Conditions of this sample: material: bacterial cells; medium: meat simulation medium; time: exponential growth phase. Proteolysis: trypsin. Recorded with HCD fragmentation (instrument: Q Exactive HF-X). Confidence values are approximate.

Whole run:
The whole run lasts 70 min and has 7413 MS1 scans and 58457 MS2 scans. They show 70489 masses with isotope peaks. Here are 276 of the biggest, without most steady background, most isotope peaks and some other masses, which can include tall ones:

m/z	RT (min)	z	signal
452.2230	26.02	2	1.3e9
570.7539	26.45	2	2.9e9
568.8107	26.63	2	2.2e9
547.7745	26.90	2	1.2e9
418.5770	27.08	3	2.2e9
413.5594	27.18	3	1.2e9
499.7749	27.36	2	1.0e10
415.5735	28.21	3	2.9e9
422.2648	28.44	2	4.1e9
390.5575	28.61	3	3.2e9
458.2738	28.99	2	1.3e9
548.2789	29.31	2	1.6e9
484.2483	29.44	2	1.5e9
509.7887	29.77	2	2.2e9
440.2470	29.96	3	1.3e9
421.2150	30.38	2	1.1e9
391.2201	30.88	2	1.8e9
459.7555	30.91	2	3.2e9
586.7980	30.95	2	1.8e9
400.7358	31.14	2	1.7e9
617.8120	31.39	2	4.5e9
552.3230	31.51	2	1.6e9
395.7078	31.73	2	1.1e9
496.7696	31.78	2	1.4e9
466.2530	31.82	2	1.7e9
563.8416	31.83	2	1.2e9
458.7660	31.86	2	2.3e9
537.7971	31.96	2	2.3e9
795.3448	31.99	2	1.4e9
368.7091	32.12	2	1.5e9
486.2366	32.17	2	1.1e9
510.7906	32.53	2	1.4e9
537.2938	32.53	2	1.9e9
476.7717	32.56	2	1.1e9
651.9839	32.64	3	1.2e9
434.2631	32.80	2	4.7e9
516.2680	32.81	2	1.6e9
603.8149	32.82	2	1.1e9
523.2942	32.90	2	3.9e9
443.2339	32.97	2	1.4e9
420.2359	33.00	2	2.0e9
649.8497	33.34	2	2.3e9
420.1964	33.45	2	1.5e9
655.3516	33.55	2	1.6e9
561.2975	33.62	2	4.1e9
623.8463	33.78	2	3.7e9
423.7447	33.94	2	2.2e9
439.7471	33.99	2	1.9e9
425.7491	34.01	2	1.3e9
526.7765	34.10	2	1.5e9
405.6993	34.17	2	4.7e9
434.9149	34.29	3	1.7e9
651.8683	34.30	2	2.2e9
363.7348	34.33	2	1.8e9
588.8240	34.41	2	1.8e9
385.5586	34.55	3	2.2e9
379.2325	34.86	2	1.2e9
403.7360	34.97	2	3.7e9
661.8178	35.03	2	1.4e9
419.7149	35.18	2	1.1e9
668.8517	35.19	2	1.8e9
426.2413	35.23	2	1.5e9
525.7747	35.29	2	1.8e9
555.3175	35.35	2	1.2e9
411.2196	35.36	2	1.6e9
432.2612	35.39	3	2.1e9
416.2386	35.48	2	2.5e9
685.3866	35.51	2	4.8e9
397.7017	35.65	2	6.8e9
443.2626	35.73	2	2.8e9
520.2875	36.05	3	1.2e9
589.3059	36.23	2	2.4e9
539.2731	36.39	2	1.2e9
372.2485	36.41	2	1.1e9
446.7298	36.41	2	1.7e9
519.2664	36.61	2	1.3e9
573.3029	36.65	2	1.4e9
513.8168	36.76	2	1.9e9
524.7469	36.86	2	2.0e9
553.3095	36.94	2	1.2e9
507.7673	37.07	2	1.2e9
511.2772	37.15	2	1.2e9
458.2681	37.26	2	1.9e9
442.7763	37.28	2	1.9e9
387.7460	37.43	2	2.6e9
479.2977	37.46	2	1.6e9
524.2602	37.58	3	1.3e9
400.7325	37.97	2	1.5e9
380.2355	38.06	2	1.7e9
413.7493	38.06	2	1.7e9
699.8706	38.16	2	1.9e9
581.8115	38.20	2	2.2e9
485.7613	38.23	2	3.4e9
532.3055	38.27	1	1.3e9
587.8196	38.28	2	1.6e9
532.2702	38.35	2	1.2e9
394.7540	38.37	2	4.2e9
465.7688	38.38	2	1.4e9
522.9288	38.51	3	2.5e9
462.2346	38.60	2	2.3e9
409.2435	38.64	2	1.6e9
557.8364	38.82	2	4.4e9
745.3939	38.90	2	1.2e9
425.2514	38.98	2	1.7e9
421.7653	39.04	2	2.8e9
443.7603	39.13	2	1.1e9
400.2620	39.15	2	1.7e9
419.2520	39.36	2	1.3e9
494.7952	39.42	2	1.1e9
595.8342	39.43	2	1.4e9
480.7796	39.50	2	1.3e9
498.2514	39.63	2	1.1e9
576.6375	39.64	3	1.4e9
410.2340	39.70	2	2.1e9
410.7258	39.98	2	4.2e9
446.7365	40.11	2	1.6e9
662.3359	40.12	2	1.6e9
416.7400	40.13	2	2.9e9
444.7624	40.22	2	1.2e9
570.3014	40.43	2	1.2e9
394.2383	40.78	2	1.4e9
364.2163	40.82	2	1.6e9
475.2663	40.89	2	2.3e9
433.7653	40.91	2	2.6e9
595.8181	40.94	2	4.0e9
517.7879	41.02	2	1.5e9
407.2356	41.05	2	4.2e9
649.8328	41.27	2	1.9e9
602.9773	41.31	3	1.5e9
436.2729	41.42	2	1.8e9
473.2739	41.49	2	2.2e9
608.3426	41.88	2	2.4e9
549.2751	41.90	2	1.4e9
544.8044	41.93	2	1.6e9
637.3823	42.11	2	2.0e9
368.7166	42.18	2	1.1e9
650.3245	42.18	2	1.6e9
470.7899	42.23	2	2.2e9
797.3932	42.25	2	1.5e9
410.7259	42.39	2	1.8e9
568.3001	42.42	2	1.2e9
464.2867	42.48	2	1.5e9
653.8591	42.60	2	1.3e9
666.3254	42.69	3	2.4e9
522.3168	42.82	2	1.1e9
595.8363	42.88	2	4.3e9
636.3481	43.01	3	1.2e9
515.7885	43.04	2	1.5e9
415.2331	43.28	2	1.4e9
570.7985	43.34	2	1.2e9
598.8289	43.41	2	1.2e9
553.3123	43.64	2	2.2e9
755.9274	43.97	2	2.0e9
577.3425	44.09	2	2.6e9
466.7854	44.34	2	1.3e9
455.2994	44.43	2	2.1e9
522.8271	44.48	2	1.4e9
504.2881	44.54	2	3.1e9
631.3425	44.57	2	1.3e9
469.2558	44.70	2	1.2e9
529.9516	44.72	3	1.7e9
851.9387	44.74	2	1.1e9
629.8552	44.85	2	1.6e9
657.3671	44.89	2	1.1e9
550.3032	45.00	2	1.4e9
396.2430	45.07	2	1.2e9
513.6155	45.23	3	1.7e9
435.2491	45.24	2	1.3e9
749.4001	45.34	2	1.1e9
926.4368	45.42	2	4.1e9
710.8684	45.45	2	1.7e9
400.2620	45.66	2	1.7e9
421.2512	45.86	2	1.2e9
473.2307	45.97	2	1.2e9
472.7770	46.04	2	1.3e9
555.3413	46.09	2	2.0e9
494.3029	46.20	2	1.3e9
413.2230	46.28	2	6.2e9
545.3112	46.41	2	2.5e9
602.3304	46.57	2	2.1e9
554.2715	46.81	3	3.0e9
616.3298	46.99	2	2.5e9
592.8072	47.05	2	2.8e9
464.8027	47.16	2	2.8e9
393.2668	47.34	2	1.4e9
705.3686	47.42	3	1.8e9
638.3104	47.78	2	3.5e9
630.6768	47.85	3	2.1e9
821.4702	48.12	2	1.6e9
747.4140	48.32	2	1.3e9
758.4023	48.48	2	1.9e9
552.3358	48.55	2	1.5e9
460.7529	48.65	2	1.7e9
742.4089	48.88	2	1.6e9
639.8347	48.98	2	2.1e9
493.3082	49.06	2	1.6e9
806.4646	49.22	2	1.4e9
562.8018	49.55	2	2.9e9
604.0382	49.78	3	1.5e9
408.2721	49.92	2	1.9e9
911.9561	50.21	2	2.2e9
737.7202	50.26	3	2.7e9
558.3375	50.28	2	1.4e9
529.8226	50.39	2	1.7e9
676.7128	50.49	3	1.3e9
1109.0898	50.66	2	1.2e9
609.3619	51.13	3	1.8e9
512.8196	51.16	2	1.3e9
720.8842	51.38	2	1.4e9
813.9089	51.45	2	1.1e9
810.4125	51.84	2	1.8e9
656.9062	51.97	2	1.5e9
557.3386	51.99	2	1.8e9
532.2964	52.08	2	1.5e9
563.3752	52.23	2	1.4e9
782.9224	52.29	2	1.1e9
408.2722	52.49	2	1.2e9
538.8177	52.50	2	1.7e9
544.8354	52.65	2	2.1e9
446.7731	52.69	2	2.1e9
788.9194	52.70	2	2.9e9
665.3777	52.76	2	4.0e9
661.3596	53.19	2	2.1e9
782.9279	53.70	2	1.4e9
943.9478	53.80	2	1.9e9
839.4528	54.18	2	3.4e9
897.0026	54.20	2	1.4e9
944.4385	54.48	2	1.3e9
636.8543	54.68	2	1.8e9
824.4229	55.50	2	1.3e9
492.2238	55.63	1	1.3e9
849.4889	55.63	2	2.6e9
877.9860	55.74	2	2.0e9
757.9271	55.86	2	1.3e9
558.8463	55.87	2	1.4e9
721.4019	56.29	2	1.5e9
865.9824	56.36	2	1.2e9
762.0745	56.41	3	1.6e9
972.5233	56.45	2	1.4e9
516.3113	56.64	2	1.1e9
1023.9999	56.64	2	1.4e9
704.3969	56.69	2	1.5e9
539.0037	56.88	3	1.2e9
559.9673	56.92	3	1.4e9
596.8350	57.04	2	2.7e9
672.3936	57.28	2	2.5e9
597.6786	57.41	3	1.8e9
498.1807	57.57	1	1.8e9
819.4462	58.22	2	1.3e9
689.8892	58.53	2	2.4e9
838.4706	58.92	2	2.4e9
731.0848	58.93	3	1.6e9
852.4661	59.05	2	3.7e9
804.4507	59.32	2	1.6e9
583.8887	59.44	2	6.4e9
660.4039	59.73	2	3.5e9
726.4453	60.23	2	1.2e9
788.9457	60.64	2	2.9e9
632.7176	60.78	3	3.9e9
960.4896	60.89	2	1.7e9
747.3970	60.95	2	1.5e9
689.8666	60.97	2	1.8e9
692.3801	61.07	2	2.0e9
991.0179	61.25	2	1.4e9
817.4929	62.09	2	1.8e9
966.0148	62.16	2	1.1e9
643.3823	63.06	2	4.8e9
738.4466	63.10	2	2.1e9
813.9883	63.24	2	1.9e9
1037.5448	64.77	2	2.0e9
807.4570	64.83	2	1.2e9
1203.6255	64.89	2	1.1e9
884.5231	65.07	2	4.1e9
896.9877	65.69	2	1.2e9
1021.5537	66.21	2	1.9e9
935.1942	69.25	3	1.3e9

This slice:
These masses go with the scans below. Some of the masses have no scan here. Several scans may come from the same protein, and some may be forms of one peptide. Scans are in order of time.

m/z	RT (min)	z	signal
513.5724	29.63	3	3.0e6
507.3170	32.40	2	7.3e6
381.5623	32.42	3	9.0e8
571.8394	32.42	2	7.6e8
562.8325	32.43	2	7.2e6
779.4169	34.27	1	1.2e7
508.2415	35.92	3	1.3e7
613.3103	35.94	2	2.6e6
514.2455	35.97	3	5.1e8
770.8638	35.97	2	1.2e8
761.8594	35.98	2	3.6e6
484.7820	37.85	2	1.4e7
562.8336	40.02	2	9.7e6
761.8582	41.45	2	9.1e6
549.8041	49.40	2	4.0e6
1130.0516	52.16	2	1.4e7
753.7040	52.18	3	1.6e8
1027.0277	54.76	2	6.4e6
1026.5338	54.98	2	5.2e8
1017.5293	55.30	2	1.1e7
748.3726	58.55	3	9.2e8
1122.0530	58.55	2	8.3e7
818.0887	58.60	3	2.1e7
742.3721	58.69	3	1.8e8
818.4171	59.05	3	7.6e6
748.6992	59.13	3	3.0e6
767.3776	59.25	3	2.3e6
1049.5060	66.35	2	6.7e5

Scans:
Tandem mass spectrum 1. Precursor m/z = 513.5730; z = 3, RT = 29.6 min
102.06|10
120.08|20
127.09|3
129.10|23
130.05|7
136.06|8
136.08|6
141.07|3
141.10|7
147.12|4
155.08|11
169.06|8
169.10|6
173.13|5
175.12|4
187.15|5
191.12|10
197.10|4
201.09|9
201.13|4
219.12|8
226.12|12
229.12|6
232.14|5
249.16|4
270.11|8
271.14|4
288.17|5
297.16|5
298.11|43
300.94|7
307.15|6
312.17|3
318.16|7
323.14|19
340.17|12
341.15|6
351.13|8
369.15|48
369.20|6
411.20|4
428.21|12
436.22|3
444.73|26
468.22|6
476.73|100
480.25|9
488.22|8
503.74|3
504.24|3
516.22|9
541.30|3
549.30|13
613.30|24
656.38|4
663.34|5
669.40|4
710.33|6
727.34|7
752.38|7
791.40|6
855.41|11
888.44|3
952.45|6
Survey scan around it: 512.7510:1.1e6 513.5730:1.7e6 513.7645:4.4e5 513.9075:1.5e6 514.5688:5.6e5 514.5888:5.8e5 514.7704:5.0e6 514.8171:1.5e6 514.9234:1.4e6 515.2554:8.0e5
Assigned peaks:
* 102.06 = a1
* 120.08 = imm. F
* 127.09 = internal PG-CO
* 141.10 = internal AP-CO
* 155.08 = internal PG
* 169.06 = b2-H2O
* 169.10 = internal AP
* 175.12 = y1
* 191.12 = internal AF-CO
* 219.12 = internal AF
* 226.12 = internal APG
* 232.14 = y2
* 270.11 = a3
* 297.16 = internal APGA
* 298.11 = b3
* 307.15 = y5²⁺
* 340.17 = internal PGAN
* 351.13 = b4-H2O
* 369.15 = b4
* 369.20 = y3
* 428.21 = y8²⁺
* 444.73 = y9-CH4SO²⁺
* 468.22 = y9-NH3²⁺
* 476.73 = y9²⁺
* 488.22 = a5
* 503.74 = y10-NH3²⁺
* 504.24 = y10-NH3²⁺ isotope
* 516.22 = b5
* 549.30 = y5-CH4SO
* 613.30 = y5
* 663.34 = y6-CH4SO
* 727.34 = y6
* 791.40 = y8-CH4SO
* 855.41 = y8
* 952.45 = y9
Putative peptide: EGE(-18.01)AFAPGANPM(+15.99)HGR (45%) / E(-18.01)GEAFAPGANPM(+15.99)HGR (35%)
Protein: Formate acetyltransferase (pflB, A0A2X0QM41)

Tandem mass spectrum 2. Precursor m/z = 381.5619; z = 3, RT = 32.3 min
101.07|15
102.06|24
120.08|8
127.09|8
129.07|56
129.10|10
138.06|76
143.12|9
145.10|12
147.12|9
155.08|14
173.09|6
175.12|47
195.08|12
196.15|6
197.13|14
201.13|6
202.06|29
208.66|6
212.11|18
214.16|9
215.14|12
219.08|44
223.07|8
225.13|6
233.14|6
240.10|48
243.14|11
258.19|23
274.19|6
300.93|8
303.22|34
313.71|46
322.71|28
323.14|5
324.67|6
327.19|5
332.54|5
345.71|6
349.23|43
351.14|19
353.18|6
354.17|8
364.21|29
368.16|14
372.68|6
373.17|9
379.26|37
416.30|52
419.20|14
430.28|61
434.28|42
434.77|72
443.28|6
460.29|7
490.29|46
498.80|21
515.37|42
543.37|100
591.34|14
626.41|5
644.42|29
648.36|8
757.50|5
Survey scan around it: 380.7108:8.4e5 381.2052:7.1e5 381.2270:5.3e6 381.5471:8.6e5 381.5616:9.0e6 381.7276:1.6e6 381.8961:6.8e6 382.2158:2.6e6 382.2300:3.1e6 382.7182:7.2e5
Assigned peaks:
* 101.07 = imm. Q
* 102.06 = a1
* 175.12 = y1
* 208.66 = y3²⁺
* 215.14 = internal LE-CO
* 225.13 = internal LE-H2O
* 240.10 = b2-H2O
* 243.14 = internal LE
* 258.19 = y4²⁺
* 303.22 = y2
* 313.71 = y5-H2O²⁺
* 322.71 = y5²⁺
* 368.16 = b3-H2O
* 379.26 = y6²⁺
* 416.30 = y3
* 434.28 = y7-H2O²⁺
* 434.77 = y7-NH3²⁺
* 443.28 = y7²⁺
* 498.80 = y8-NH3²⁺
* 515.37 = y4
* 626.41 = y5-H2O
* 644.42 = y5
* 757.50 = y6
Putative peptide: EQQLEVIKR (99%)
Protein: Formate acetyltransferase (pflB, A0A2X0QM41)

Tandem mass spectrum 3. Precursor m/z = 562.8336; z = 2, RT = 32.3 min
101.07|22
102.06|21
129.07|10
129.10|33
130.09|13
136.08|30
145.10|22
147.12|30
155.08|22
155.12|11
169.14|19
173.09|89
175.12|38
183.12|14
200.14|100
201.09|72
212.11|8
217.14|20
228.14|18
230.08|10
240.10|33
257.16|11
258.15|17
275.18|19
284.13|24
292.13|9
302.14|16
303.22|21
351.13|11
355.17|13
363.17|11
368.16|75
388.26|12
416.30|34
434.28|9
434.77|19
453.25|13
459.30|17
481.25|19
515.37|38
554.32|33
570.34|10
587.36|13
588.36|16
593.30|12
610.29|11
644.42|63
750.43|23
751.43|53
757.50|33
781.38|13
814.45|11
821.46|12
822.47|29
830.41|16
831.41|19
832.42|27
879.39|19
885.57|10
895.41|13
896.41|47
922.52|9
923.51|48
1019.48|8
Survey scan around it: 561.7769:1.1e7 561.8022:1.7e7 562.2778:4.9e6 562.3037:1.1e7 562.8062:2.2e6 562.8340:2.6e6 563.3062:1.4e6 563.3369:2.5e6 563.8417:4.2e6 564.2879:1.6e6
Relative to scan 2, this peptide measures about 18.01 Da lighter. Recurring here: that scan's y1, y2, y3, y4, y5 and y6.
Assigned peaks:
* 101.07 = imm. Q
* 102.06 = imm. E
* 175.12 = y1
* 212.11 = a2
* 240.10 = b2
* 303.22 = y2
* 351.13 = b3-NH3
* 368.16 = b3
* 416.30 = y3
* 434.28 = y7-H2O²⁺
* 434.77 = y7-NH3²⁺
* 453.25 = a4
* 481.25 = b4
* 515.37 = y4
* 554.32 = prec-NH3²⁺
* 610.29 = b5
* 644.42 = y5
* 757.50 = y6
* 885.57 = y7
Putative peptide: (-18.01)-EQQLEVIKR (75%)
Protein: Formate acetyltransferase (pflB, A0A2X0QM41), if the peptide is right

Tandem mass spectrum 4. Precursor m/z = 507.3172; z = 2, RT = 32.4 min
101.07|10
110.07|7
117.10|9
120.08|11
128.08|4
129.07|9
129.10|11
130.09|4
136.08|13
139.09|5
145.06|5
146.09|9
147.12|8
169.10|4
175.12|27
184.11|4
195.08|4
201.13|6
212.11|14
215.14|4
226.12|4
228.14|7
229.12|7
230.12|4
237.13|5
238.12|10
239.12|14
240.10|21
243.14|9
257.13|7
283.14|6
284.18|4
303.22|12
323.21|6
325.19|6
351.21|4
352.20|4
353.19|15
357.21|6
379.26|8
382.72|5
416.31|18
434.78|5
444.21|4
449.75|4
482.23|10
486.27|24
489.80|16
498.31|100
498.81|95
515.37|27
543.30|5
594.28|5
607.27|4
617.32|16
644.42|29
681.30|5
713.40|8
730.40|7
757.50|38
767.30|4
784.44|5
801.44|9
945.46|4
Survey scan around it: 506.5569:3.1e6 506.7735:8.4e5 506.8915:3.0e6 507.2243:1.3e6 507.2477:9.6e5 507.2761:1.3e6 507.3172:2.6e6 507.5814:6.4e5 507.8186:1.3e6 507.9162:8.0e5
Relative to scan 2, this peptide measures about 129.04 Da lighter. The two peak together, so the shorter may have broken off the longer in the ion source. Recurring here: that scan's y1, y2, y3, y4, y5, y6 and y6²⁺.
Assigned peaks:
* 101.07 = a1
* 175.12 = y1
* 201.13 = internal EV-CO
* 215.14 = internal LE-CO
* 229.12 = internal EV
* 239.12 = b2-H2O
* 240.10 = b2-NH3
* 243.14 = internal LE
* 257.13 = b2
* 303.22 = y2
* 352.20 = b3-H2O
* 353.19 = b3-NH3
* 379.26 = y6²⁺
* 416.31 = y3
* 482.23 = b4-NH3
* 498.31 = prec-H2O²⁺
* 498.81 = prec-NH3²⁺
* 515.37 = y4
* 644.42 = y5
* 757.50 = y6
Putative peptide: QQLEVIKR (99%)
Protein: Formate acetyltransferase (pflB, A0A2X0QM41)

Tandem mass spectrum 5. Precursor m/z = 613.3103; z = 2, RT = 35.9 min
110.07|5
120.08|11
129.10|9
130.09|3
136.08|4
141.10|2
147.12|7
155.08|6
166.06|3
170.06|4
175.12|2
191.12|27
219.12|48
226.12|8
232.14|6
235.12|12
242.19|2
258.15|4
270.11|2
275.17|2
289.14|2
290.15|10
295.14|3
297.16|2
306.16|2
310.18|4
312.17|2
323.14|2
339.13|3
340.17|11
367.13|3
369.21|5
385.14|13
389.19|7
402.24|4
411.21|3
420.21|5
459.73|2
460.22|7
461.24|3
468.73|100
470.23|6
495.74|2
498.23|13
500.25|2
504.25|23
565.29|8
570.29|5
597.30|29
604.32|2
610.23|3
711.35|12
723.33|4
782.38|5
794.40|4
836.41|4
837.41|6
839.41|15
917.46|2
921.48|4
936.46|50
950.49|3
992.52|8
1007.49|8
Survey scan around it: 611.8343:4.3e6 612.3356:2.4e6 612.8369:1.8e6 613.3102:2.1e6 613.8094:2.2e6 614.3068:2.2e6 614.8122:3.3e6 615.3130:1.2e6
Assigned peaks:
* 110.07 = imm. H
* 120.08 = imm. F
* 155.08 = internal PG
* 175.12 = y1
* 191.12 = a2
* 219.12 = b2
* 226.12 = internal APG
* 232.14 = y2
* 290.15 = b3
* 297.16 = internal APGA
* 340.17 = internal PGAN
* 369.21 = y3
* 420.21 = y8²⁺
* 460.22 = y9-NH3²⁺
* 468.73 = y9²⁺
* 495.74 = y10-NH3²⁺
* 500.25 = y4
* 504.25 = y10²⁺
* 597.30 = y5
* 711.35 = y6
* 782.38 = y7
* 839.41 = y8
* 936.46 = y9
* 1007.49 = y10
Putative peptide: AFAPGANPMHGR (99%)
Protein: Formate acetyltransferase (pflB, A0A2X0QM41)

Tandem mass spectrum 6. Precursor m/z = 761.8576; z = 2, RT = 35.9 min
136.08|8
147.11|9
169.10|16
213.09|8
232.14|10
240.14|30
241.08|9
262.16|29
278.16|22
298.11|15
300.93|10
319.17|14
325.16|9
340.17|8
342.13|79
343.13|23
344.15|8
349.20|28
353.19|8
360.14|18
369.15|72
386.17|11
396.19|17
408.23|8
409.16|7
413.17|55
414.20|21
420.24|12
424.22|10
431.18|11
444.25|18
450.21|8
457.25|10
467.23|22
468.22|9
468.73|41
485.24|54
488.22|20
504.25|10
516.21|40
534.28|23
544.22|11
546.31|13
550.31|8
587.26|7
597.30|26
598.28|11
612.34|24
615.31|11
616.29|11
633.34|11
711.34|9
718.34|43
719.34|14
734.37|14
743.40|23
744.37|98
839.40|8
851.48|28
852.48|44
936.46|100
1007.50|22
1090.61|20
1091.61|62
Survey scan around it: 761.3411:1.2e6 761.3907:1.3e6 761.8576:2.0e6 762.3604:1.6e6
Assigned peaks:
* 232.14 = y2
* 298.11 = b3
* 340.17 = internal PGAN
* 369.15 = b4
* 468.73 = y9²⁺
* 488.22 = a5
* 504.25 = y10²⁺
* 516.21 = b5
* 587.26 = b6
* 597.30 = y5
* 711.34 = y6
* 839.40 = y8
* 936.46 = y9
* 1007.50 = y10
Putative peptide: EGE(-18.01)AFAPGANPMHGR (45%) / E(-18.01)GEAFAPGANPMHGR (45%)
Protein: Formate acetyltransferase (pflB, A0A2X0QM41)

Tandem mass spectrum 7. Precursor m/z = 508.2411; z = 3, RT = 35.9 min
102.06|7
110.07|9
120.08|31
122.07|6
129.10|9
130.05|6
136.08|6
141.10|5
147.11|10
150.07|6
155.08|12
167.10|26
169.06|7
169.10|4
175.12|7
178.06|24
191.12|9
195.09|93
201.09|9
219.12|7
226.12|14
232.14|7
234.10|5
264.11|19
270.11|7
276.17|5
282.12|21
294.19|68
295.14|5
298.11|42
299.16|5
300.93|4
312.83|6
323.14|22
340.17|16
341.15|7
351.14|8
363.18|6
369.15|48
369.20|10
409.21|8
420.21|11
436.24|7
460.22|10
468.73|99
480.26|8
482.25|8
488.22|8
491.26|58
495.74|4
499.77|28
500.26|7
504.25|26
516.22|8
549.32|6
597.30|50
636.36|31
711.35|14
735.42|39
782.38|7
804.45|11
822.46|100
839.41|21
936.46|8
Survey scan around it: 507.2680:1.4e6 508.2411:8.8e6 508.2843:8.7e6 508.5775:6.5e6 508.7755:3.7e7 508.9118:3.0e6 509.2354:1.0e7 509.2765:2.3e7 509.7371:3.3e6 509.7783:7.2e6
Relative to scan 5, this peptide measures about 297.10 Da heavier. The two peak together, so the shorter may have broken off the longer in the ion source. The peaks in common include that scan's y5, y6, y7, y8, y8²⁺, y9, y9²⁺ and y10²⁺. Shifted by that mass: that scan's b2 to 516.22 (b5 here).
Assigned peaks:
* 102.06 = imm. E
* 110.07 = imm. H
* 120.08 = imm. F
* 169.06 = b2
* 175.12 = y1
* 226.12 = internal APG
* 232.14 = y2
* 270.11 = a3
* 298.11 = b3
* 299.16 = y5²⁺
* 340.17 = internal PGAN
* 341.15 = a4
* 351.14 = b4-H2O
* 369.15 = b4
* 369.20 = y3
* 420.21 = y8²⁺
* 460.22 = y9-NH3²⁺
* 468.73 = y9²⁺
* 488.22 = a5
* 495.74 = y10-NH3²⁺
* 504.25 = y10²⁺
* 516.22 = b5
* 597.30 = y5
* 711.35 = y6
* 782.38 = y7
* 839.41 = y8
* 936.46 = y9
Putative peptide: (-18.01)-EGEAFAPGANPMHGR (75%)
Protein: Formate acetyltransferase (pflB, A0A2X0QM41), if the peptide is right

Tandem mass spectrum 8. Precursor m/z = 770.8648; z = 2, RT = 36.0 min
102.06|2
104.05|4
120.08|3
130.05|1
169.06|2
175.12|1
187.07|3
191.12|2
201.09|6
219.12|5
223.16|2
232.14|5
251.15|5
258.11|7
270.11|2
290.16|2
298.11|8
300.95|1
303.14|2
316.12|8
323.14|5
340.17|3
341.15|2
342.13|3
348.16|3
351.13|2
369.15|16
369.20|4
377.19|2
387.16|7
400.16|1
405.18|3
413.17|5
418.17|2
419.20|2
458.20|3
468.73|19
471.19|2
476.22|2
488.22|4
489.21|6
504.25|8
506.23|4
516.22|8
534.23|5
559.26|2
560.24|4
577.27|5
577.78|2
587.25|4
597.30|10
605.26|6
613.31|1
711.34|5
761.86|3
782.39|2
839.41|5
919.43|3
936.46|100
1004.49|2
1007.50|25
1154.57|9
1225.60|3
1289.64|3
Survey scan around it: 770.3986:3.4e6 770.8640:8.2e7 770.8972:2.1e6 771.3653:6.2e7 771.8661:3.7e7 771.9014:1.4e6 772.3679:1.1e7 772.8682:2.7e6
Relative to scan 5, the neutral mass is about 315.11 Da heavier. The two peak together, so the shorter may have broken off the longer in the ion source. Recurring here: scan 5's y5, y6, y7, y8, y9, y9²⁺, y10 and y10²⁺. Shifted by that mass: that scan's b2 to 534.23 (b5 here), b3 to 605.26 (b6 here).
Assigned peaks:
* 102.06 = a1
* 120.08 = imm. F
* 169.06 = b2-H2O
* 175.12 = y1
* 187.07 = b2
* 191.12 = internal AF-CO
* 201.09 = internal EA
* 219.12 = internal AF
* 232.14 = y2
* 258.11 = internal GEA
* 290.16 = internal AFA
* 298.11 = b3-H2O
* 316.12 = b3
* 340.17 = internal PGAN
* 348.16 = internal EAF
* 369.15 = b4-H2O
* 369.20 = y3
* 387.16 = b4
* 405.18 = internal GEAF
* 419.20 = internal EAFA
* 468.73 = y9²⁺
* 504.25 = y10²⁺
* 506.23 = a5
* 516.22 = b5-H2O
* 534.23 = b5
* 577.27 = a6
* 577.78 = y11²⁺
* 587.25 = b6-H2O
* 597.30 = y5
* 605.26 = b6
* 613.31 = y12²⁺
* 711.34 = y6
* 761.86 = prec-H2O²⁺
* 782.39 = y7
* 839.41 = y8
* 919.43 = y9-NH3
* 936.46 = y9
* 1007.50 = y10
* 1154.57 = y11
* 1225.60 = y12
Putative peptide: EGEAFAPGANPMHGR (99%)
Protein: Formate acetyltransferase (pflB, A0A2X0QM41)

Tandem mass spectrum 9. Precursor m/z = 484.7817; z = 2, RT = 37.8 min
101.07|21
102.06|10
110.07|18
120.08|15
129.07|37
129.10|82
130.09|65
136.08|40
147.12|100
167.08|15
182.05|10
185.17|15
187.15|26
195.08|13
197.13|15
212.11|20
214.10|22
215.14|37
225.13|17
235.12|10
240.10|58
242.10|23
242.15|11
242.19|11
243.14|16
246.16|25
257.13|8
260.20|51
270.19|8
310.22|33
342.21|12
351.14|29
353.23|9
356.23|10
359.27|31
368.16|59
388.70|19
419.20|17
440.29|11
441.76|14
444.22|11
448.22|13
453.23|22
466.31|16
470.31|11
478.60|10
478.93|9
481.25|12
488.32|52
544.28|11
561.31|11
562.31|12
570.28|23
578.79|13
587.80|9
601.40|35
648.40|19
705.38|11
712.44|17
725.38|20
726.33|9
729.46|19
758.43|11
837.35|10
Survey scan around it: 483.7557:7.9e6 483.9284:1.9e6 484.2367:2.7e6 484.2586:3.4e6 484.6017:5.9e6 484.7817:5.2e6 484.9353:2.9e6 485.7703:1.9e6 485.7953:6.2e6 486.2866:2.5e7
Assigned peaks:
* 101.07 = imm. Q
* 102.06 = imm. E
* 129.10 = y1-H2O
* 130.09 = y1-NH3
* 147.12 = y1
* 212.11 = a2
* 240.10 = b2
* 242.19 = y2-H2O
* 260.20 = y2
* 342.21 = internal LEV
* 351.14 = b3-NH3
* 356.23 = y6-H2O²⁺
* 359.27 = y3
* 368.16 = b3
* 481.25 = b4
* 488.32 = y4
* 601.40 = y5
* 712.44 = y6-NH3
* 729.46 = y6
Putative peptide: (-18.01)-EQQLEVIK (75%)
Protein: Formate acetyltransferase (pflB, A0A2X0QM41), if the peptide is right

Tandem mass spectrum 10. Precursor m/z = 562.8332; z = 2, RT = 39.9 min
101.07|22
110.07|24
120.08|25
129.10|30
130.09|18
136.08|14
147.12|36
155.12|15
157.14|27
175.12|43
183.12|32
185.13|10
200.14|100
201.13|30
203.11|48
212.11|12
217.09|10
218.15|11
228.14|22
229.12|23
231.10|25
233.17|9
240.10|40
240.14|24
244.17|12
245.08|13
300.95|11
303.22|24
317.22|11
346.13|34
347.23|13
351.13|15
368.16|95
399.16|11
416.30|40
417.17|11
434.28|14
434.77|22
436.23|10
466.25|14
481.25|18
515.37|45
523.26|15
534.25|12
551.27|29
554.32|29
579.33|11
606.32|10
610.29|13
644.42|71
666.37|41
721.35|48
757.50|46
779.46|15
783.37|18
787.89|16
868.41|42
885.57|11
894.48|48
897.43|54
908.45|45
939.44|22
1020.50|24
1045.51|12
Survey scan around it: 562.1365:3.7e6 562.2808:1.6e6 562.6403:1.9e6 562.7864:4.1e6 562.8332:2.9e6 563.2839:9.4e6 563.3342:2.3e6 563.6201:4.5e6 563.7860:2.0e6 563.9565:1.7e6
Relative to scan 2, the neutral mass is about 18.01 Da lighter. Recurring here: that scan's y1, y2, y3, y4, y5 and y6.
Assigned peaks:
* 101.07 = imm. Q
* 175.12 = y1
* 212.11 = a2
* 240.10 = b2
* 303.22 = y2
* 351.13 = b3-NH3
* 368.16 = b3
* 416.30 = y3
* 434.28 = y7-H2O²⁺
* 434.77 = y7-NH3²⁺
* 481.25 = b4
* 515.37 = y4
* 554.32 = prec-NH3²⁺
* 610.29 = b5
* 644.42 = y5
* 757.50 = y6
* 885.57 = y7
Putative peptide: (-18.01)-EQQLEVIKR (75%)
Protein: Formate acetyltransferase (pflB, A0A2X0QM41), if the peptide is right

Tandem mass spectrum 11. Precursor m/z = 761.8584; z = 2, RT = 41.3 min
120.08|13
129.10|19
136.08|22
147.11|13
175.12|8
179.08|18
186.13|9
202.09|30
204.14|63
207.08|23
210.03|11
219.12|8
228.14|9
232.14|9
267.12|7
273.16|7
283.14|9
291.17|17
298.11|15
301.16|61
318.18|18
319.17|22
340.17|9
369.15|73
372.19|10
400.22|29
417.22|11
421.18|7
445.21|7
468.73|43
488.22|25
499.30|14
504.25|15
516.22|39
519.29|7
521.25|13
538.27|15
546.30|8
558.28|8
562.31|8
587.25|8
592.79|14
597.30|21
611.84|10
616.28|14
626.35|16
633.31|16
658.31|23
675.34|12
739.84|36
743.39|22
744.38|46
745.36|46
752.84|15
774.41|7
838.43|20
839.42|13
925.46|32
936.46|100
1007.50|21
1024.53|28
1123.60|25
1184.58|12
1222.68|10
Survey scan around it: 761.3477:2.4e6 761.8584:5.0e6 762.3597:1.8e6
Against scan 8, the neutral mass is about 18.01 Da lighter. The peaks in common include that scan's y1, y2, y5, y9, y9²⁺, y10 and y10²⁺. Moved by the same mass: scan 8's b3 to 298.11, b4 to 369.15, b5 to 516.22, b6 to 587.25.
Assigned peaks:
* 120.08 = imm. F
* 175.12 = y1
* 232.14 = y2
* 283.14 = internal ANP
* 298.11 = b3
* 340.17 = internal PGAN
* 369.15 = b4
* 468.73 = y9²⁺
* 488.22 = a5
* 504.25 = y10²⁺
* 516.22 = b5
* 587.25 = b6
* 597.30 = y5
* 936.46 = y9
* 1007.50 = y10
Putative peptide: (-18.01)-EGEAFAPGANPMHGR (75%)
Protein: Formate acetyltransferase (pflB, A0A2X0QM41), if the peptide is right

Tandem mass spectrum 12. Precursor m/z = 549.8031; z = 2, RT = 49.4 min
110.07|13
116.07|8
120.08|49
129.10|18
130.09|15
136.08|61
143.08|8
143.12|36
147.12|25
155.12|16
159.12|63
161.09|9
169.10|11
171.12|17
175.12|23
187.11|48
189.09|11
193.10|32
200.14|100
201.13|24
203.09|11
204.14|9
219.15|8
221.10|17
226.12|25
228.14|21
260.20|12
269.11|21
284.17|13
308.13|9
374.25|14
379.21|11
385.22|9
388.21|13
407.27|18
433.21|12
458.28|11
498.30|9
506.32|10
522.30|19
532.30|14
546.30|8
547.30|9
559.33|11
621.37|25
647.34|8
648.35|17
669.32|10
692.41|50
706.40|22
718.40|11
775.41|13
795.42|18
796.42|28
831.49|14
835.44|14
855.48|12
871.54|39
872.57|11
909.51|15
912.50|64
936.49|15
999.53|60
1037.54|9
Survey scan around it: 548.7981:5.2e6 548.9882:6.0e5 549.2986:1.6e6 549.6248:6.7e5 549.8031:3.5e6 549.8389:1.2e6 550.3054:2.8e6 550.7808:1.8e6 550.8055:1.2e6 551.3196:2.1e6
Assigned peaks:
* 120.08 = imm. F
* 129.10 = y1-H2O
* 130.09 = y1-NH3
* 136.08 = imm. Y
* 147.12 = y1
* 159.12 = a2
* 169.10 = b2-H2O
* 187.11 = b2
* 226.12 = b3-H2O
* 260.20 = y2
* 308.13 = internal SGY
* 407.27 = y3
* 433.21 = internal AVN(+0.98)F
* 522.30 = y4
* 621.37 = y5
* 692.41 = y6
* 855.48 = y7
* 912.50 = y8
* 999.53 = y9
Putative peptide: VSGYAVN(+0.98)FIK (99%)
Protein: Formate acetyltransferase (pflB, A0A2X0QM41)

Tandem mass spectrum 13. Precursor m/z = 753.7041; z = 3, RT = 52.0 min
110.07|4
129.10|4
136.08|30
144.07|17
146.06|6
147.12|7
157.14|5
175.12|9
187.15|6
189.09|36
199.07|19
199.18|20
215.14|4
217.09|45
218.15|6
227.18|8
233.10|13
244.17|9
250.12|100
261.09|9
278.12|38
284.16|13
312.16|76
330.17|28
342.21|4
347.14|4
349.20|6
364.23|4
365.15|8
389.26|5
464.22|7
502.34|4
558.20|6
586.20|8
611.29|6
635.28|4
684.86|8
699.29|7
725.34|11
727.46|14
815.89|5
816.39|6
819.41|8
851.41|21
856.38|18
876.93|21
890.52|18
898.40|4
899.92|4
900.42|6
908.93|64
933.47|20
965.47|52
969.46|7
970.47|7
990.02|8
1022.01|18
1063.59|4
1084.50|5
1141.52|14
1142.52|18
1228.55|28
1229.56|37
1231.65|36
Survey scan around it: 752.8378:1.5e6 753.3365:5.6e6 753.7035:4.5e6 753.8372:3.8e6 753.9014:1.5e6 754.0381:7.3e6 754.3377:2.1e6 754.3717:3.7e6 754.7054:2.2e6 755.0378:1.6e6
Assigned peaks:
* 110.07 = imm. H
* 136.08 = imm. Y
* 175.12 = y1
* 187.15 = internal TL-CO
* 189.09 = a2
* 199.07 = b2-H2O
* 199.18 = internal LL-CO
* 215.14 = internal TL
* 217.09 = b2
* 227.18 = internal LL
* 312.16 = b3-H2O
* 330.17 = b3
* 342.21 = internal LLD
* 364.23 = y6²⁺
* 389.26 = y3
* 502.34 = y4
* 684.86 = y11²⁺
* 727.46 = y6
* 815.89 = y13²⁺
* 816.39 = y13²⁺ isotope
* 819.41 = y14-CH4SO²⁺
* 851.41 = y14²⁺
* 876.93 = y15-CH4SO²⁺
* 890.52 = y7
* 899.92 = y15-H2O²⁺
* 900.42 = y15-NH3²⁺
* 908.93 = y15²⁺
* 933.47 = y16-CH4SO²⁺
* 965.47 = y16²⁺
* 990.02 = y17-CH4SO²⁺
* 1022.01 = y17²⁺
* 1231.65 = y10
Putative peptide: DTLLDAM(+15.99)DHPEDYPQLTIR (99%)
Protein: Formate acetyltransferase (pflB, A0A2X0QM41)
Likely co-fragmented peptide: NYSGDIMNFDMAK (2+, m/z 753.33): y1 147.12, y2 218.15, b2 278.12, y3 349.20, b3 365.15, y4 464.22, y5 611.29, y6 725.34, y7 856.38, y8 969.46, y9 1084.50, y10 1141.52, y11 1228.55

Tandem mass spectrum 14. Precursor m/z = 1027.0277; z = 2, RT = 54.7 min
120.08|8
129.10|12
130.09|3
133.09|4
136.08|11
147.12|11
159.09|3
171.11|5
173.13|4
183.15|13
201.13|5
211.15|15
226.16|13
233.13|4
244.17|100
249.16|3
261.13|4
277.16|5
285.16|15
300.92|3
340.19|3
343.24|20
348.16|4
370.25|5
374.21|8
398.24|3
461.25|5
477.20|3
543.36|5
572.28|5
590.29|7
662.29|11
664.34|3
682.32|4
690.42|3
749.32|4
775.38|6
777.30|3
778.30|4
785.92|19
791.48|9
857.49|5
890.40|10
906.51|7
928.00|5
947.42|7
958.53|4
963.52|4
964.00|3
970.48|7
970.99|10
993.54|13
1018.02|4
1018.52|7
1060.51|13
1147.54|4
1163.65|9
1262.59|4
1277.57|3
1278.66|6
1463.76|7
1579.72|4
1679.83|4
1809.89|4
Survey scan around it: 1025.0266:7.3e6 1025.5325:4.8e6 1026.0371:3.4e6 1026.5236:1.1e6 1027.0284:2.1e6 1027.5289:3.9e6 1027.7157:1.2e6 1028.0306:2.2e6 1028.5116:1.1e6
Assigned peaks:
* 120.08 = imm. F
* 129.10 = y1-H2O
* 130.09 = y1-NH3
* 136.08 = imm. Y
* 147.12 = y1
* 171.11 = internal GI
* 173.13 = internal IS-CO
* 183.15 = a2
* 201.13 = internal IS
* 211.15 = b2
* 226.16 = y2-H2O
* 233.13 = internal PY-CO
* 244.17 = y2
* 261.13 = internal PY
* 343.24 = y3
* 348.16 = internal PYS
* 374.21 = b3
* 461.25 = b4
* 477.20 = internal PYSE
* 543.36 = y5
* 572.28 = b5-H2O
* 590.29 = b5
* 662.29 = internal PYSEGQ
* 690.42 = y6
* 775.38 = b7
* 791.48 = y7
* 890.40 = b8
* 906.51 = y8
* 947.42 = b9
* 970.48 = y18²⁺
* 970.99 = y18²⁺ isotope
* 993.54 = y9
* 1018.02 = prec-H2O²⁺
* 1018.52 = prec-NH3²⁺
* 1060.51 = b10
* 1147.54 = b11
* 1163.65 = y11
* 1463.76 = y14
* 1579.72 = b15-H2O
* 1679.83 = y16
* 1809.89 = b17
Putative peptide: LPYSEGQDGISN(+0.98)TFSIVPK (99%)
Protein: Formate acetyltransferase (pflB, A0A2X0QM41)

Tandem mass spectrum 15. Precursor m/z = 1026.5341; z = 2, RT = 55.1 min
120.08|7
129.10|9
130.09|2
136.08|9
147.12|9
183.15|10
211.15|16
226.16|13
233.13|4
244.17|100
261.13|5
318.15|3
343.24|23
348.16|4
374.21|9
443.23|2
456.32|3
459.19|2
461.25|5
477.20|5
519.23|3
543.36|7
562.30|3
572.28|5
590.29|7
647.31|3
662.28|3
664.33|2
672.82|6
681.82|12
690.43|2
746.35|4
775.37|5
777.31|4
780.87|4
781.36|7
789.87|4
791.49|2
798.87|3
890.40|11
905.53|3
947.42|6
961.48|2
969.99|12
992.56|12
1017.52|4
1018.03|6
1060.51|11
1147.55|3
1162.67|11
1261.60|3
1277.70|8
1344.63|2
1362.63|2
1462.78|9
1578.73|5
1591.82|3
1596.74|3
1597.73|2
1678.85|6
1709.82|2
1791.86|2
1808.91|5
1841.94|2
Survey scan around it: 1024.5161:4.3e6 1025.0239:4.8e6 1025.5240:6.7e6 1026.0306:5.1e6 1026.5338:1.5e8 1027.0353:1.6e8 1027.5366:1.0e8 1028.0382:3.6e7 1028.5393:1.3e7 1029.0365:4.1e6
Compared with scan 14, the neutral mass is about 0.99 Da lighter. Recurring here: that scan's b10, b11, y1, y2, y3, y5, y6 and y7. Shifted by that mass: scan 14's b17 to 1808.91, y8 to 905.53, y9 to 992.56, y11 to 1162.67, y14 to 1462.78.
Assigned peaks:
* 120.08 = imm. F
* 129.10 = y1-H2O
* 130.09 = y1-NH3
* 136.08 = imm. Y
* 147.12 = y1
* 183.15 = a2
* 211.15 = b2
* 226.16 = y2-H2O
* 233.13 = internal PY-CO
* 244.17 = y2
* 261.13 = internal PY
* 343.24 = y3
* 348.16 = internal PYS
* 374.21 = b3
* 443.23 = b4-H2O
* 456.32 = y4
* 461.25 = b4
* 477.20 = internal PYSE
* 543.36 = y5
* 562.30 = a5
* 572.28 = b5-H2O
* 590.29 = b5
* 647.31 = b6
* 662.28 = internal PYSEGQ
* 690.43 = y6
* 775.37 = b7
* 791.49 = y7
* 890.40 = b8
* 905.53 = y8
* 947.42 = b9
* 961.48 = y18-NH3²⁺
* 969.99 = y18²⁺
* 992.56 = y9
* 1017.52 = prec-H2O²⁺
* 1018.03 = prec-NH3²⁺
* 1060.51 = b10
* 1147.55 = b11
* 1162.67 = y11
* 1261.60 = b12
* 1277.70 = y12
* 1344.63 = b13-H2O
* 1362.63 = b13
* 1462.78 = y14
* 1578.73 = b15-H2O
* 1591.82 = y15
* 1596.74 = b15
* 1678.85 = y16
* 1709.82 = b16
* 1791.86 = b17-NH3
* 1808.91 = b17
Putative peptide: LPYSEGQDGISNTFSIVPK (99%)
Protein: Formate acetyltransferase (pflB, A0A2X0QM41)

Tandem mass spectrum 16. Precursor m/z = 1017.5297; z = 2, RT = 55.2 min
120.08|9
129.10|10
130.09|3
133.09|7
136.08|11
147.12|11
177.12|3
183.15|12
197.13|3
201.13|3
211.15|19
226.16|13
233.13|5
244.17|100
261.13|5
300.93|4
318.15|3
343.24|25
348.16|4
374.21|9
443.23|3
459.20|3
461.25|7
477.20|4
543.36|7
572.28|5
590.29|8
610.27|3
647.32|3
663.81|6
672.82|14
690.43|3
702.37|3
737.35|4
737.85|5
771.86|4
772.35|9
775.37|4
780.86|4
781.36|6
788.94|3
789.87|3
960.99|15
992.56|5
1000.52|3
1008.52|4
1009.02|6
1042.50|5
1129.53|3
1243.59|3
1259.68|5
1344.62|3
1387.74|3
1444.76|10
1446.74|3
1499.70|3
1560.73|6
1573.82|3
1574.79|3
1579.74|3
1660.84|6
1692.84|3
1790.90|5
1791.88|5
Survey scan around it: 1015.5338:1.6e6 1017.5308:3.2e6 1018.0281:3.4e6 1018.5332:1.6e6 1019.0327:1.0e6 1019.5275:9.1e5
Compared with scan 15, the neutral mass is about 18.01 Da lighter. Recurring here: scan 15's b6, b7, y1, y2, y3, y5, y6 and y9. Moved by the same mass: scan 15's b10 to 1042.50, b11 to 1129.53, b13 to 1344.62, b17 to 1790.90, y12 to 1259.68.
Assigned peaks:
* 120.08 = imm. F
* 129.10 = y1-H2O
* 130.09 = y1-NH3
* 136.08 = imm. Y
* 147.12 = y1
* 183.15 = a2
* 197.13 = internal VP
* 201.13 = internal IS
* 211.15 = b2
* 226.16 = y2-H2O
* 233.13 = internal PY-CO
* 244.17 = y2
* 261.13 = internal PY
* 343.24 = y3
* 348.16 = internal PYS
* 374.21 = b3
* 443.23 = b4-H2O
* 461.25 = b4
* 477.20 = internal PYSE
* 543.36 = y5
* 572.28 = b5-H2O
* 590.29 = b5
* 647.32 = b6
* 690.43 = y6
* 775.37 = b7
* 960.99 = y18²⁺
* 992.56 = y9
* 1008.52 = prec-H2O²⁺
* 1009.02 = prec-NH3²⁺
* 1042.50 = b10
* 1129.53 = b11
* 1259.68 = y12
* 1344.62 = b13
* 1387.74 = y13
* 1444.76 = y14
* 1560.73 = b15-H2O
* 1573.82 = y15
* 1660.84 = y16
* 1790.90 = b17
Putative peptide: LPYSEGQD(-18.01)GISNTFSIVPK (85%)
Protein: Formate acetyltransferase (pflB, A0A2X0QM41)

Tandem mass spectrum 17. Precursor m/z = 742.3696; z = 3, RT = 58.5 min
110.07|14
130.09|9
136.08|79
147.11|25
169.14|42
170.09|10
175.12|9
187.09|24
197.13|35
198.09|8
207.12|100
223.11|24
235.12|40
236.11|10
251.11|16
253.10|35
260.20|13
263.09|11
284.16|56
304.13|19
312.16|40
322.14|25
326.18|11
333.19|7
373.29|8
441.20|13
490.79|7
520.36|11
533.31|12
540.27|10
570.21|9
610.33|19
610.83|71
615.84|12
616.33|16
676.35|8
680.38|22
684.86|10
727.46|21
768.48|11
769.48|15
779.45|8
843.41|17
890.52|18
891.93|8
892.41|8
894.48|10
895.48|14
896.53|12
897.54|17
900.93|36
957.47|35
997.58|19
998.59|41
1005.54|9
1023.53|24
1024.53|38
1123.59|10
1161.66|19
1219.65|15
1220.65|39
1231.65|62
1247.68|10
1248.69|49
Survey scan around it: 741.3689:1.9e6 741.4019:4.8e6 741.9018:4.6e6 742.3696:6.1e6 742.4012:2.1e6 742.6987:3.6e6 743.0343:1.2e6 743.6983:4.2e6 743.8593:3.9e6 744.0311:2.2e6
Assigned peaks:
* 110.07 = imm. H
* 136.08 = imm. Y
* 175.12 = y1
* 284.16 = a3
* 312.16 = b3
* 540.27 = b5
* 616.33 = y10²⁺
* 676.35 = y11-NH3²⁺
* 684.86 = y11²⁺
* 843.41 = y14²⁺
* 890.52 = y7
* 891.93 = y15-H2O²⁺
* 892.41 = y15-NH3²⁺
* 900.93 = y15²⁺
* 957.47 = y16²⁺
* 1231.65 = y10
Putative peptide: D(-18.01)TLLDAMDHPEDYPQLTIR (20%) / DT(-18.01)LLDAMDHPEDYPQLTIR (15%)
Protein: Formate acetyltransferase (pflB, A0A2X0QM41), if the peptide is right

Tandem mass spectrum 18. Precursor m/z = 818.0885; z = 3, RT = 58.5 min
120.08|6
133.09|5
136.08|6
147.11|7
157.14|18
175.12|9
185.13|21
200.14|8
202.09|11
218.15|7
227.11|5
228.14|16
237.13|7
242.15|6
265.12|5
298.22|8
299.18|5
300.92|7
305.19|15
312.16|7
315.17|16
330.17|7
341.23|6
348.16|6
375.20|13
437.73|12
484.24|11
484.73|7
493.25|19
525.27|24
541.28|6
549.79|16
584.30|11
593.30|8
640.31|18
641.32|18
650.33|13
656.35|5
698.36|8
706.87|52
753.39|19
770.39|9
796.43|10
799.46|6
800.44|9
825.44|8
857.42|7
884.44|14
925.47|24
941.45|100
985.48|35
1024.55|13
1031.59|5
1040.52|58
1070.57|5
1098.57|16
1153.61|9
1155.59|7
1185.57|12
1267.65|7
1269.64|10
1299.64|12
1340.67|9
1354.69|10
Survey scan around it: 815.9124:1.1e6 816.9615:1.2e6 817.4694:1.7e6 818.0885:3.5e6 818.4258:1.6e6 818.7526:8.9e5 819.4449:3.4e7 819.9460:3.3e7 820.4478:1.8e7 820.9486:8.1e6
Assigned peaks:
* 136.08 = imm. Y
* 147.11 = y1
* 157.14 = a2
* 185.13 = b2
* 200.14 = y2-H2O
* 202.09 = internal NS
* 218.15 = y2
* 228.14 = internal NL
* 242.15 = b3
* 305.19 = y3
* 315.17 = internal ISN
* 484.24 = b9-H2O²⁺
* 484.73 = b9-NH3²⁺
* 493.25 = b9²⁺
* 525.27 = y5
* 549.79 = b10²⁺
* 584.30 = b11-H2O²⁺
* 593.30 = b11²⁺
* 640.31 = y6
* 641.32 = b12-H2O²⁺
* 650.33 = b12²⁺
* 698.36 = b13-NH3²⁺
* 706.87 = b13²⁺
* 753.39 = y7
* 770.39 = b7
* 857.42 = b8
* 884.44 = y8
* 941.45 = y9
* 985.48 = b9
* 1040.52 = y10
* 1070.57 = a10
* 1098.57 = b10
* 1153.61 = y11
* 1267.65 = y12
* 1299.64 = b12
* 1354.69 = y13
Putative peptide: ALGREENSQISNLVGMLDGYSAK (99%)
Protein: Formate acetyltransferase (pflB, A0A2X0QM41)

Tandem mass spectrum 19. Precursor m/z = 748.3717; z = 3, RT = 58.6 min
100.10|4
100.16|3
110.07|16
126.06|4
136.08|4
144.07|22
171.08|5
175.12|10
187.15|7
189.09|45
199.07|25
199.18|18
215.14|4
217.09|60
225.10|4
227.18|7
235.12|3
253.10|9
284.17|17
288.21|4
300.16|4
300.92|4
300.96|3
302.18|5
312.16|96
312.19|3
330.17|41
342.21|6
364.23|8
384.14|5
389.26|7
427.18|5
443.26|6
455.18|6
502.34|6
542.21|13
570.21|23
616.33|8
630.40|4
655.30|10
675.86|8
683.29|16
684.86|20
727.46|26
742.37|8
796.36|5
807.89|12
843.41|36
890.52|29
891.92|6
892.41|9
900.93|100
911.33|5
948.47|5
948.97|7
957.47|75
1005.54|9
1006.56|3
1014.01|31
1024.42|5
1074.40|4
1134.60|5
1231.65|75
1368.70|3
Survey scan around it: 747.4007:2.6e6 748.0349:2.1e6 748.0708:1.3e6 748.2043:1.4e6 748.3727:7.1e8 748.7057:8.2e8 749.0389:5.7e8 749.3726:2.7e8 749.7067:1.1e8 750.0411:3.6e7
Against scan 13, this peptide measures about 16.00 Da lighter. The peaks in common include that scan's y1, y3, y4, y6, y6²⁺, y7, y10 and y11²⁺. Moved by the same mass, divided by the ion's charge: scan 13's y13²⁺ to 807.89, y14²⁺ to 843.41, y15²⁺ to 900.93, y16²⁺ to 957.47, y17²⁺ to 1014.01.
Assigned peaks:
* 110.07 = imm. H
* 136.08 = imm. Y
* 175.12 = y1
* 187.15 = internal TL-CO
* 189.09 = a2
* 199.07 = b2-H2O
* 199.18 = internal LL-CO
* 215.14 = internal TL
* 217.09 = b2
* 225.10 = internal DH-CO
* 227.18 = internal LL
* 235.12 = internal HP
* 253.10 = internal DH
* 288.21 = y2
* 300.16 = internal LDA
* 302.18 = a3
* 312.16 = b3-H2O
* 330.17 = b3
* 342.21 = internal LLD
* 364.23 = y6²⁺
* 384.14 = internal MDH
* 389.26 = y3
* 443.26 = b4
* 455.18 = internal AMDH
* 502.34 = y4
* 616.33 = y10²⁺
* 630.40 = y5
* 675.86 = y11-H2O²⁺
* 684.86 = y11²⁺
* 727.46 = y6
* 742.37 = y12²⁺
* 807.89 = y13²⁺
* 843.41 = y14²⁺
* 890.52 = y7
* 891.92 = y15-H2O²⁺
* 892.41 = y15-NH3²⁺
* 900.93 = y15²⁺
* 948.47 = y16-H2O²⁺
* 948.97 = y16-H2O²⁺ isotope
* 957.47 = y16²⁺
* 1014.01 = y17²⁺
* 1134.60 = y9
* 1231.65 = y10
* 1368.70 = y11
Putative peptide: DTLLDAMDHPEDYPQLTIR (99%)
Protein: Formate acetyltransferase (pflB, A0A2X0QM41)

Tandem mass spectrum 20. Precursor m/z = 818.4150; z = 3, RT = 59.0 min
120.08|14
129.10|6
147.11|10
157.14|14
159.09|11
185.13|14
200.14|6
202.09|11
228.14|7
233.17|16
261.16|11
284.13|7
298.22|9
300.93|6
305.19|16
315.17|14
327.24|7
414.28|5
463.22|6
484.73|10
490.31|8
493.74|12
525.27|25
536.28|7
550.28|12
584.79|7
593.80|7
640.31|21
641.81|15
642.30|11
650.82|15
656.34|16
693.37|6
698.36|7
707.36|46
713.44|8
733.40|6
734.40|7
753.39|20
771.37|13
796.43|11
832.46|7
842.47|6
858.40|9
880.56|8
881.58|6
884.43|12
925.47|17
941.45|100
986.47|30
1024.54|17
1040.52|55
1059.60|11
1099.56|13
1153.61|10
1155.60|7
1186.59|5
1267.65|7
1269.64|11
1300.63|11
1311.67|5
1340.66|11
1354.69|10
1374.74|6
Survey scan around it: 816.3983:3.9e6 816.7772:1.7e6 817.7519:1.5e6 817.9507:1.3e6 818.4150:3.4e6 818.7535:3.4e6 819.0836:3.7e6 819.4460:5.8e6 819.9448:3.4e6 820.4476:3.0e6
Relative to scan 18, the neutral mass is about 0.98 Da heavier. Shared peaks include that scan's y5, y7, y8, y9, y10, y11, y12 and y13. Shifted by that mass, divided by the ion's charge: that scan's b7 to 771.37, b8 to 858.40, b9 to 986.47, b9²⁺ to 493.74, b10 to 1099.56.
Assigned peaks:
* 129.10 = y1-H2O
* 147.11 = y1
* 157.14 = a2
* 185.13 = b2
* 200.14 = y2-H2O
* 202.09 = internal SN
* 228.14 = internal NL
* 305.19 = y3
* 315.17 = internal ISN
* 484.73 = b9-H2O²⁺
* 493.74 = b9²⁺
* 525.27 = y5
* 550.28 = b10²⁺
* 584.79 = b11-H2O²⁺
* 593.80 = b11²⁺
* 641.81 = b12-H2O²⁺
* 642.30 = b12-NH3²⁺
* 650.82 = b12²⁺
* 656.34 = b6
* 698.36 = b13-H2O²⁺
* 707.36 = b13²⁺
* 734.40 = y14²⁺
* 753.39 = y7
* 771.37 = b7
* 858.40 = b8
* 884.43 = y8
* 941.45 = y9
* 986.47 = b9
* 1040.52 = y10
* 1099.56 = b10
* 1153.61 = y11
* 1186.59 = b11
* 1267.65 = y12
* 1300.63 = b12
* 1354.69 = y13
Putative peptide: ALGREEN(+0.98)SQISNLVGMLDGYSAK (99%)
Protein: Formate acetyltransferase (pflB, A0A2X0QM41)

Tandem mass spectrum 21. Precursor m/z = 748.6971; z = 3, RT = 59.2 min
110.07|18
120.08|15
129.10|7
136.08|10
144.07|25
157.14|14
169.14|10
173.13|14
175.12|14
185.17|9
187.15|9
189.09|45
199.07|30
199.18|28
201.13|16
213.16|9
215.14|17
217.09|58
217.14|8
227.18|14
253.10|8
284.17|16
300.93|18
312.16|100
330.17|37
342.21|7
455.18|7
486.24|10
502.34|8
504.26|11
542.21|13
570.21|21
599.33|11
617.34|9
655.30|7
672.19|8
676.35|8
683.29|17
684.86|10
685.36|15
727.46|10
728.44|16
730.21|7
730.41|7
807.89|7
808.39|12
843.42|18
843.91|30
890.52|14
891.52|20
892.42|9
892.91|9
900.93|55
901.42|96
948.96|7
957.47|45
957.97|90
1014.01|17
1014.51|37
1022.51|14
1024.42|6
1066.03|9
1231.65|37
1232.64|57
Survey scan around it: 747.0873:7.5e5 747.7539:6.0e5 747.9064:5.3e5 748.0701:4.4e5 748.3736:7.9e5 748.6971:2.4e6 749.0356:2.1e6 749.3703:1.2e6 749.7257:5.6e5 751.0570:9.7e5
Compared with scan 19, the neutral mass is about 0.98 Da heavier. The peaks in common include scan 19's b2, b3, y1 and y4. Shifted by that mass, divided by the ion's charge: scan 19's y6 to 728.44, y7 to 891.52, y10 to 1232.64, y11²⁺ to 685.36, y13²⁺ to 808.39.
Assigned peaks:
* 110.07 = imm. H
* 136.08 = imm. Y
* 175.12 = y1
* 187.15 = internal TL-CO
* 189.09 = a2
* 199.07 = b2-H2O
* 199.18 = internal LL-CO
* 215.14 = internal TL
* 217.09 = b2
* 227.18 = internal LL
* 253.10 = internal DH
* 312.16 = b3-H2O
* 330.17 = b3
* 342.21 = internal LLD
* 455.18 = internal AMDH
* 502.34 = y4
* 676.35 = y11-H2O²⁺
* 685.36 = y11²⁺
* 728.44 = y6
* 808.39 = y13²⁺
* 843.91 = y14²⁺
* 891.52 = y7
* 892.42 = y15-H2O²⁺
* 892.91 = y15-NH3²⁺
* 901.42 = y15²⁺
* 948.96 = y16-H2O²⁺
* 957.97 = y16²⁺
* 1014.51 = y17²⁺
* 1232.64 = y10
Putative peptide: DTLLDAMDHPEDYPQ(+0.98)LTIR (85%)
Protein: Formate acetyltransferase (pflB, A0A2X0QM41)

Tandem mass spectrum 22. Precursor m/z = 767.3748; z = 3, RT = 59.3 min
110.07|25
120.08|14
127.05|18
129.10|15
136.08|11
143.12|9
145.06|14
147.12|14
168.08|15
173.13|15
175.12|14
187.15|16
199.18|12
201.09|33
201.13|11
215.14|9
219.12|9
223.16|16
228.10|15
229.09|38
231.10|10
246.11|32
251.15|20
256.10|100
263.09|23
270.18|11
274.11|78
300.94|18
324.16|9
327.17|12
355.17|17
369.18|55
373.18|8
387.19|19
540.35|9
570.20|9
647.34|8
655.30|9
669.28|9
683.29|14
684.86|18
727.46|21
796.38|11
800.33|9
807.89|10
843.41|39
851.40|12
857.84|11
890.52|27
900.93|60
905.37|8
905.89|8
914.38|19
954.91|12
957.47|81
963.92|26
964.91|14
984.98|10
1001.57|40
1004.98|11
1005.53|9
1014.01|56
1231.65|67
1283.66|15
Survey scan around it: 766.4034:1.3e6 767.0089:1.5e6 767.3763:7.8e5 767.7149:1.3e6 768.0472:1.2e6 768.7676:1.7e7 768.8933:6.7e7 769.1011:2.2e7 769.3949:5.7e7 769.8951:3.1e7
Relative to scan 19, this peptide measures about 57.01 Da heavier. Shared peaks include that scan's y7, y10, y11²⁺, y13²⁺, y14²⁺, y15²⁺, y16²⁺ and y17²⁺.
Assigned peaks:
* 110.07 = imm. H
* 136.08 = imm. Y
* 145.06 = a1
* 175.12 = y1
* 187.15 = internal TL-CO
* 215.14 = internal TL
* 246.11 = a2
* 256.10 = b2-H2O
* 274.11 = b2
* 369.18 = b3-H2O
* 387.19 = b3
* 684.86 = y11²⁺
* 727.46 = y6
* 807.89 = y13²⁺
* 843.41 = y14²⁺
* 890.52 = y7
* 900.93 = y15²⁺
* 957.47 = y16²⁺
* 1014.01 = y17²⁺
* 1231.65 = y10
Putative peptide: (+57.02)-DTLLDAMDHPEDYPQLTIR (65%)
Protein: Formate acetyltransferase (pflB, A0A2X0QM41), if the peptide is right

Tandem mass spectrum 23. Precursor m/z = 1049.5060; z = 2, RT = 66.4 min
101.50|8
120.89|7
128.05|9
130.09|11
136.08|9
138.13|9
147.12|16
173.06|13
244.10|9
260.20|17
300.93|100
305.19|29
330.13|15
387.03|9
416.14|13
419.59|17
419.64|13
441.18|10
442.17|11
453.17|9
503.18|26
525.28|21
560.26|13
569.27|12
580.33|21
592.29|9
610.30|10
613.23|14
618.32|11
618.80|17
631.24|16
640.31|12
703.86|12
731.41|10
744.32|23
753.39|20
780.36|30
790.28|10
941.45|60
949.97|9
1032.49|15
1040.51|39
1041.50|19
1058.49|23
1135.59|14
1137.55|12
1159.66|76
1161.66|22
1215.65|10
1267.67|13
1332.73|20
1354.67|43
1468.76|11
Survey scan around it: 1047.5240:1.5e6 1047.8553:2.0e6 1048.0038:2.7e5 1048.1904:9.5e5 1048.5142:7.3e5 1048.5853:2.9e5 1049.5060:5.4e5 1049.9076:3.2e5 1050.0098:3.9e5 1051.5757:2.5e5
Compared with scan 18, the neutral mass is about 354.25 Da lighter. Shared peaks include scan 18's y3, y5, y6, y7, y9, y10, y12 and y13. Shifted by that mass: that scan's b7 to 416.14 (b3 here), b8 to 503.18 (b4 here), b9 to 631.24 (b5 here), b10 to 744.32 (b6 here).
Assigned peaks:
* 130.09 = y1-NH3
* 136.08 = imm. Y
* 147.12 = y1
* 173.06 = b1
* 305.19 = y3
* 416.14 = b3
* 503.18 = b4
* 525.28 = y5
* 613.23 = b5-H2O
* 631.24 = b5
* 640.31 = y6
* 744.32 = b6
* 753.39 = y7
* 941.45 = y9
* 1040.51 = y10
* 1058.49 = b9
* 1135.59 = y11-H2O
* 1267.67 = y12
* 1354.67 = y13
Putative peptide: (+43.01)-EENSQISNLVGMLDGYSAK (90%)
Protein: Formate acetyltransferase (pflB, A0A2X0QM41)

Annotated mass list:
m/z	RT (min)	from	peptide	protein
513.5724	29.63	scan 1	EGE(-18.01)AFAPGANPM(+15.99)HGR (site uncertain)	pflB
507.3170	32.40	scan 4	QQLEVIKR	pflB
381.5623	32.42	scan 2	EQQLEVIKR	pflB
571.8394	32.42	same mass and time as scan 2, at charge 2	EQQLEVIKR	pflB
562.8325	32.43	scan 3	(-18.01)-EQQLEVIKR (uncertain)	pflB, if the peptide is right
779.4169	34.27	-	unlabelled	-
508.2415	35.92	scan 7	(-18.01)-EGEAFAPGANPMHGR (uncertain)	pflB, if the peptide is right
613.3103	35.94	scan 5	AFAPGANPMHGR	pflB
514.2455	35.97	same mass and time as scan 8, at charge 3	EGEAFAPGANPMHGR	pflB
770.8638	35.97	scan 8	EGEAFAPGANPMHGR	pflB
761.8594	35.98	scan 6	EGE(-18.01)AFAPGANPMHGR (site uncertain)	pflB
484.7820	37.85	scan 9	(-18.01)-EQQLEVIK (uncertain)	pflB, if the peptide is right
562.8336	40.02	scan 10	(-18.01)-EQQLEVIKR (uncertain)	pflB, if the peptide is right
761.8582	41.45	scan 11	(-18.01)-EGEAFAPGANPMHGR (uncertain)	pflB, if the peptide is right
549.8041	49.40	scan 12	VSGYAVN(+0.98)FIK	pflB
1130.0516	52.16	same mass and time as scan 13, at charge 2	DTLLDAM(+15.99)DHPEDYPQLTIR	pflB
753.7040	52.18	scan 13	DTLLDAM(+15.99)DHPEDYPQLTIR	pflB
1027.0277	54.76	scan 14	LPYSEGQDGISN(+0.98)TFSIVPK	pflB
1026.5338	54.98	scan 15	LPYSEGQDGISNTFSIVPK	pflB
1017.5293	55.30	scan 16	LPYSEGQD(-18.01)GISNTFSIVPK	pflB
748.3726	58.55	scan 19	DTLLDAMDHPEDYPQLTIR	pflB
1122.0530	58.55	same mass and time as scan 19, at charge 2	DTLLDAMDHPEDYPQLTIR	pflB
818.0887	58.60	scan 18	ALGREENSQISNLVGMLDGYSAK	pflB
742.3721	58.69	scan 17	D(-18.01)TLLDAMDHPEDYPQLTIR (only a guess)	pflB, if the peptide is right
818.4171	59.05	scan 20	ALGREEN(+0.98)SQISNLVGMLDGYSAK	pflB
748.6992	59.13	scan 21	DTLLDAMDHPEDYPQ(+0.98)LTIR	pflB
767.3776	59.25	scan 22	(+57.02)-DTLLDAMDHPEDYPQLTIR (uncertain)	pflB, if the peptide is right
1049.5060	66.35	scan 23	(+43.01)-EENSQISNLVGMLDGYSAK	pflB

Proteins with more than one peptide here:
- Scans 1, 2, 4, 5, 6, 8, 12, 13, 14, 15, 16, 18, 19, 20, 21 and 23: 9 peptides of Formate acetyltransferase (pflB, A0A2X0QM41). These scans cover residues 626-640, 655-696, 709-737 and 741-749 of its 755 residues. Scans 3, 7, 9, 10, 11, 17 and 22 may belong here too.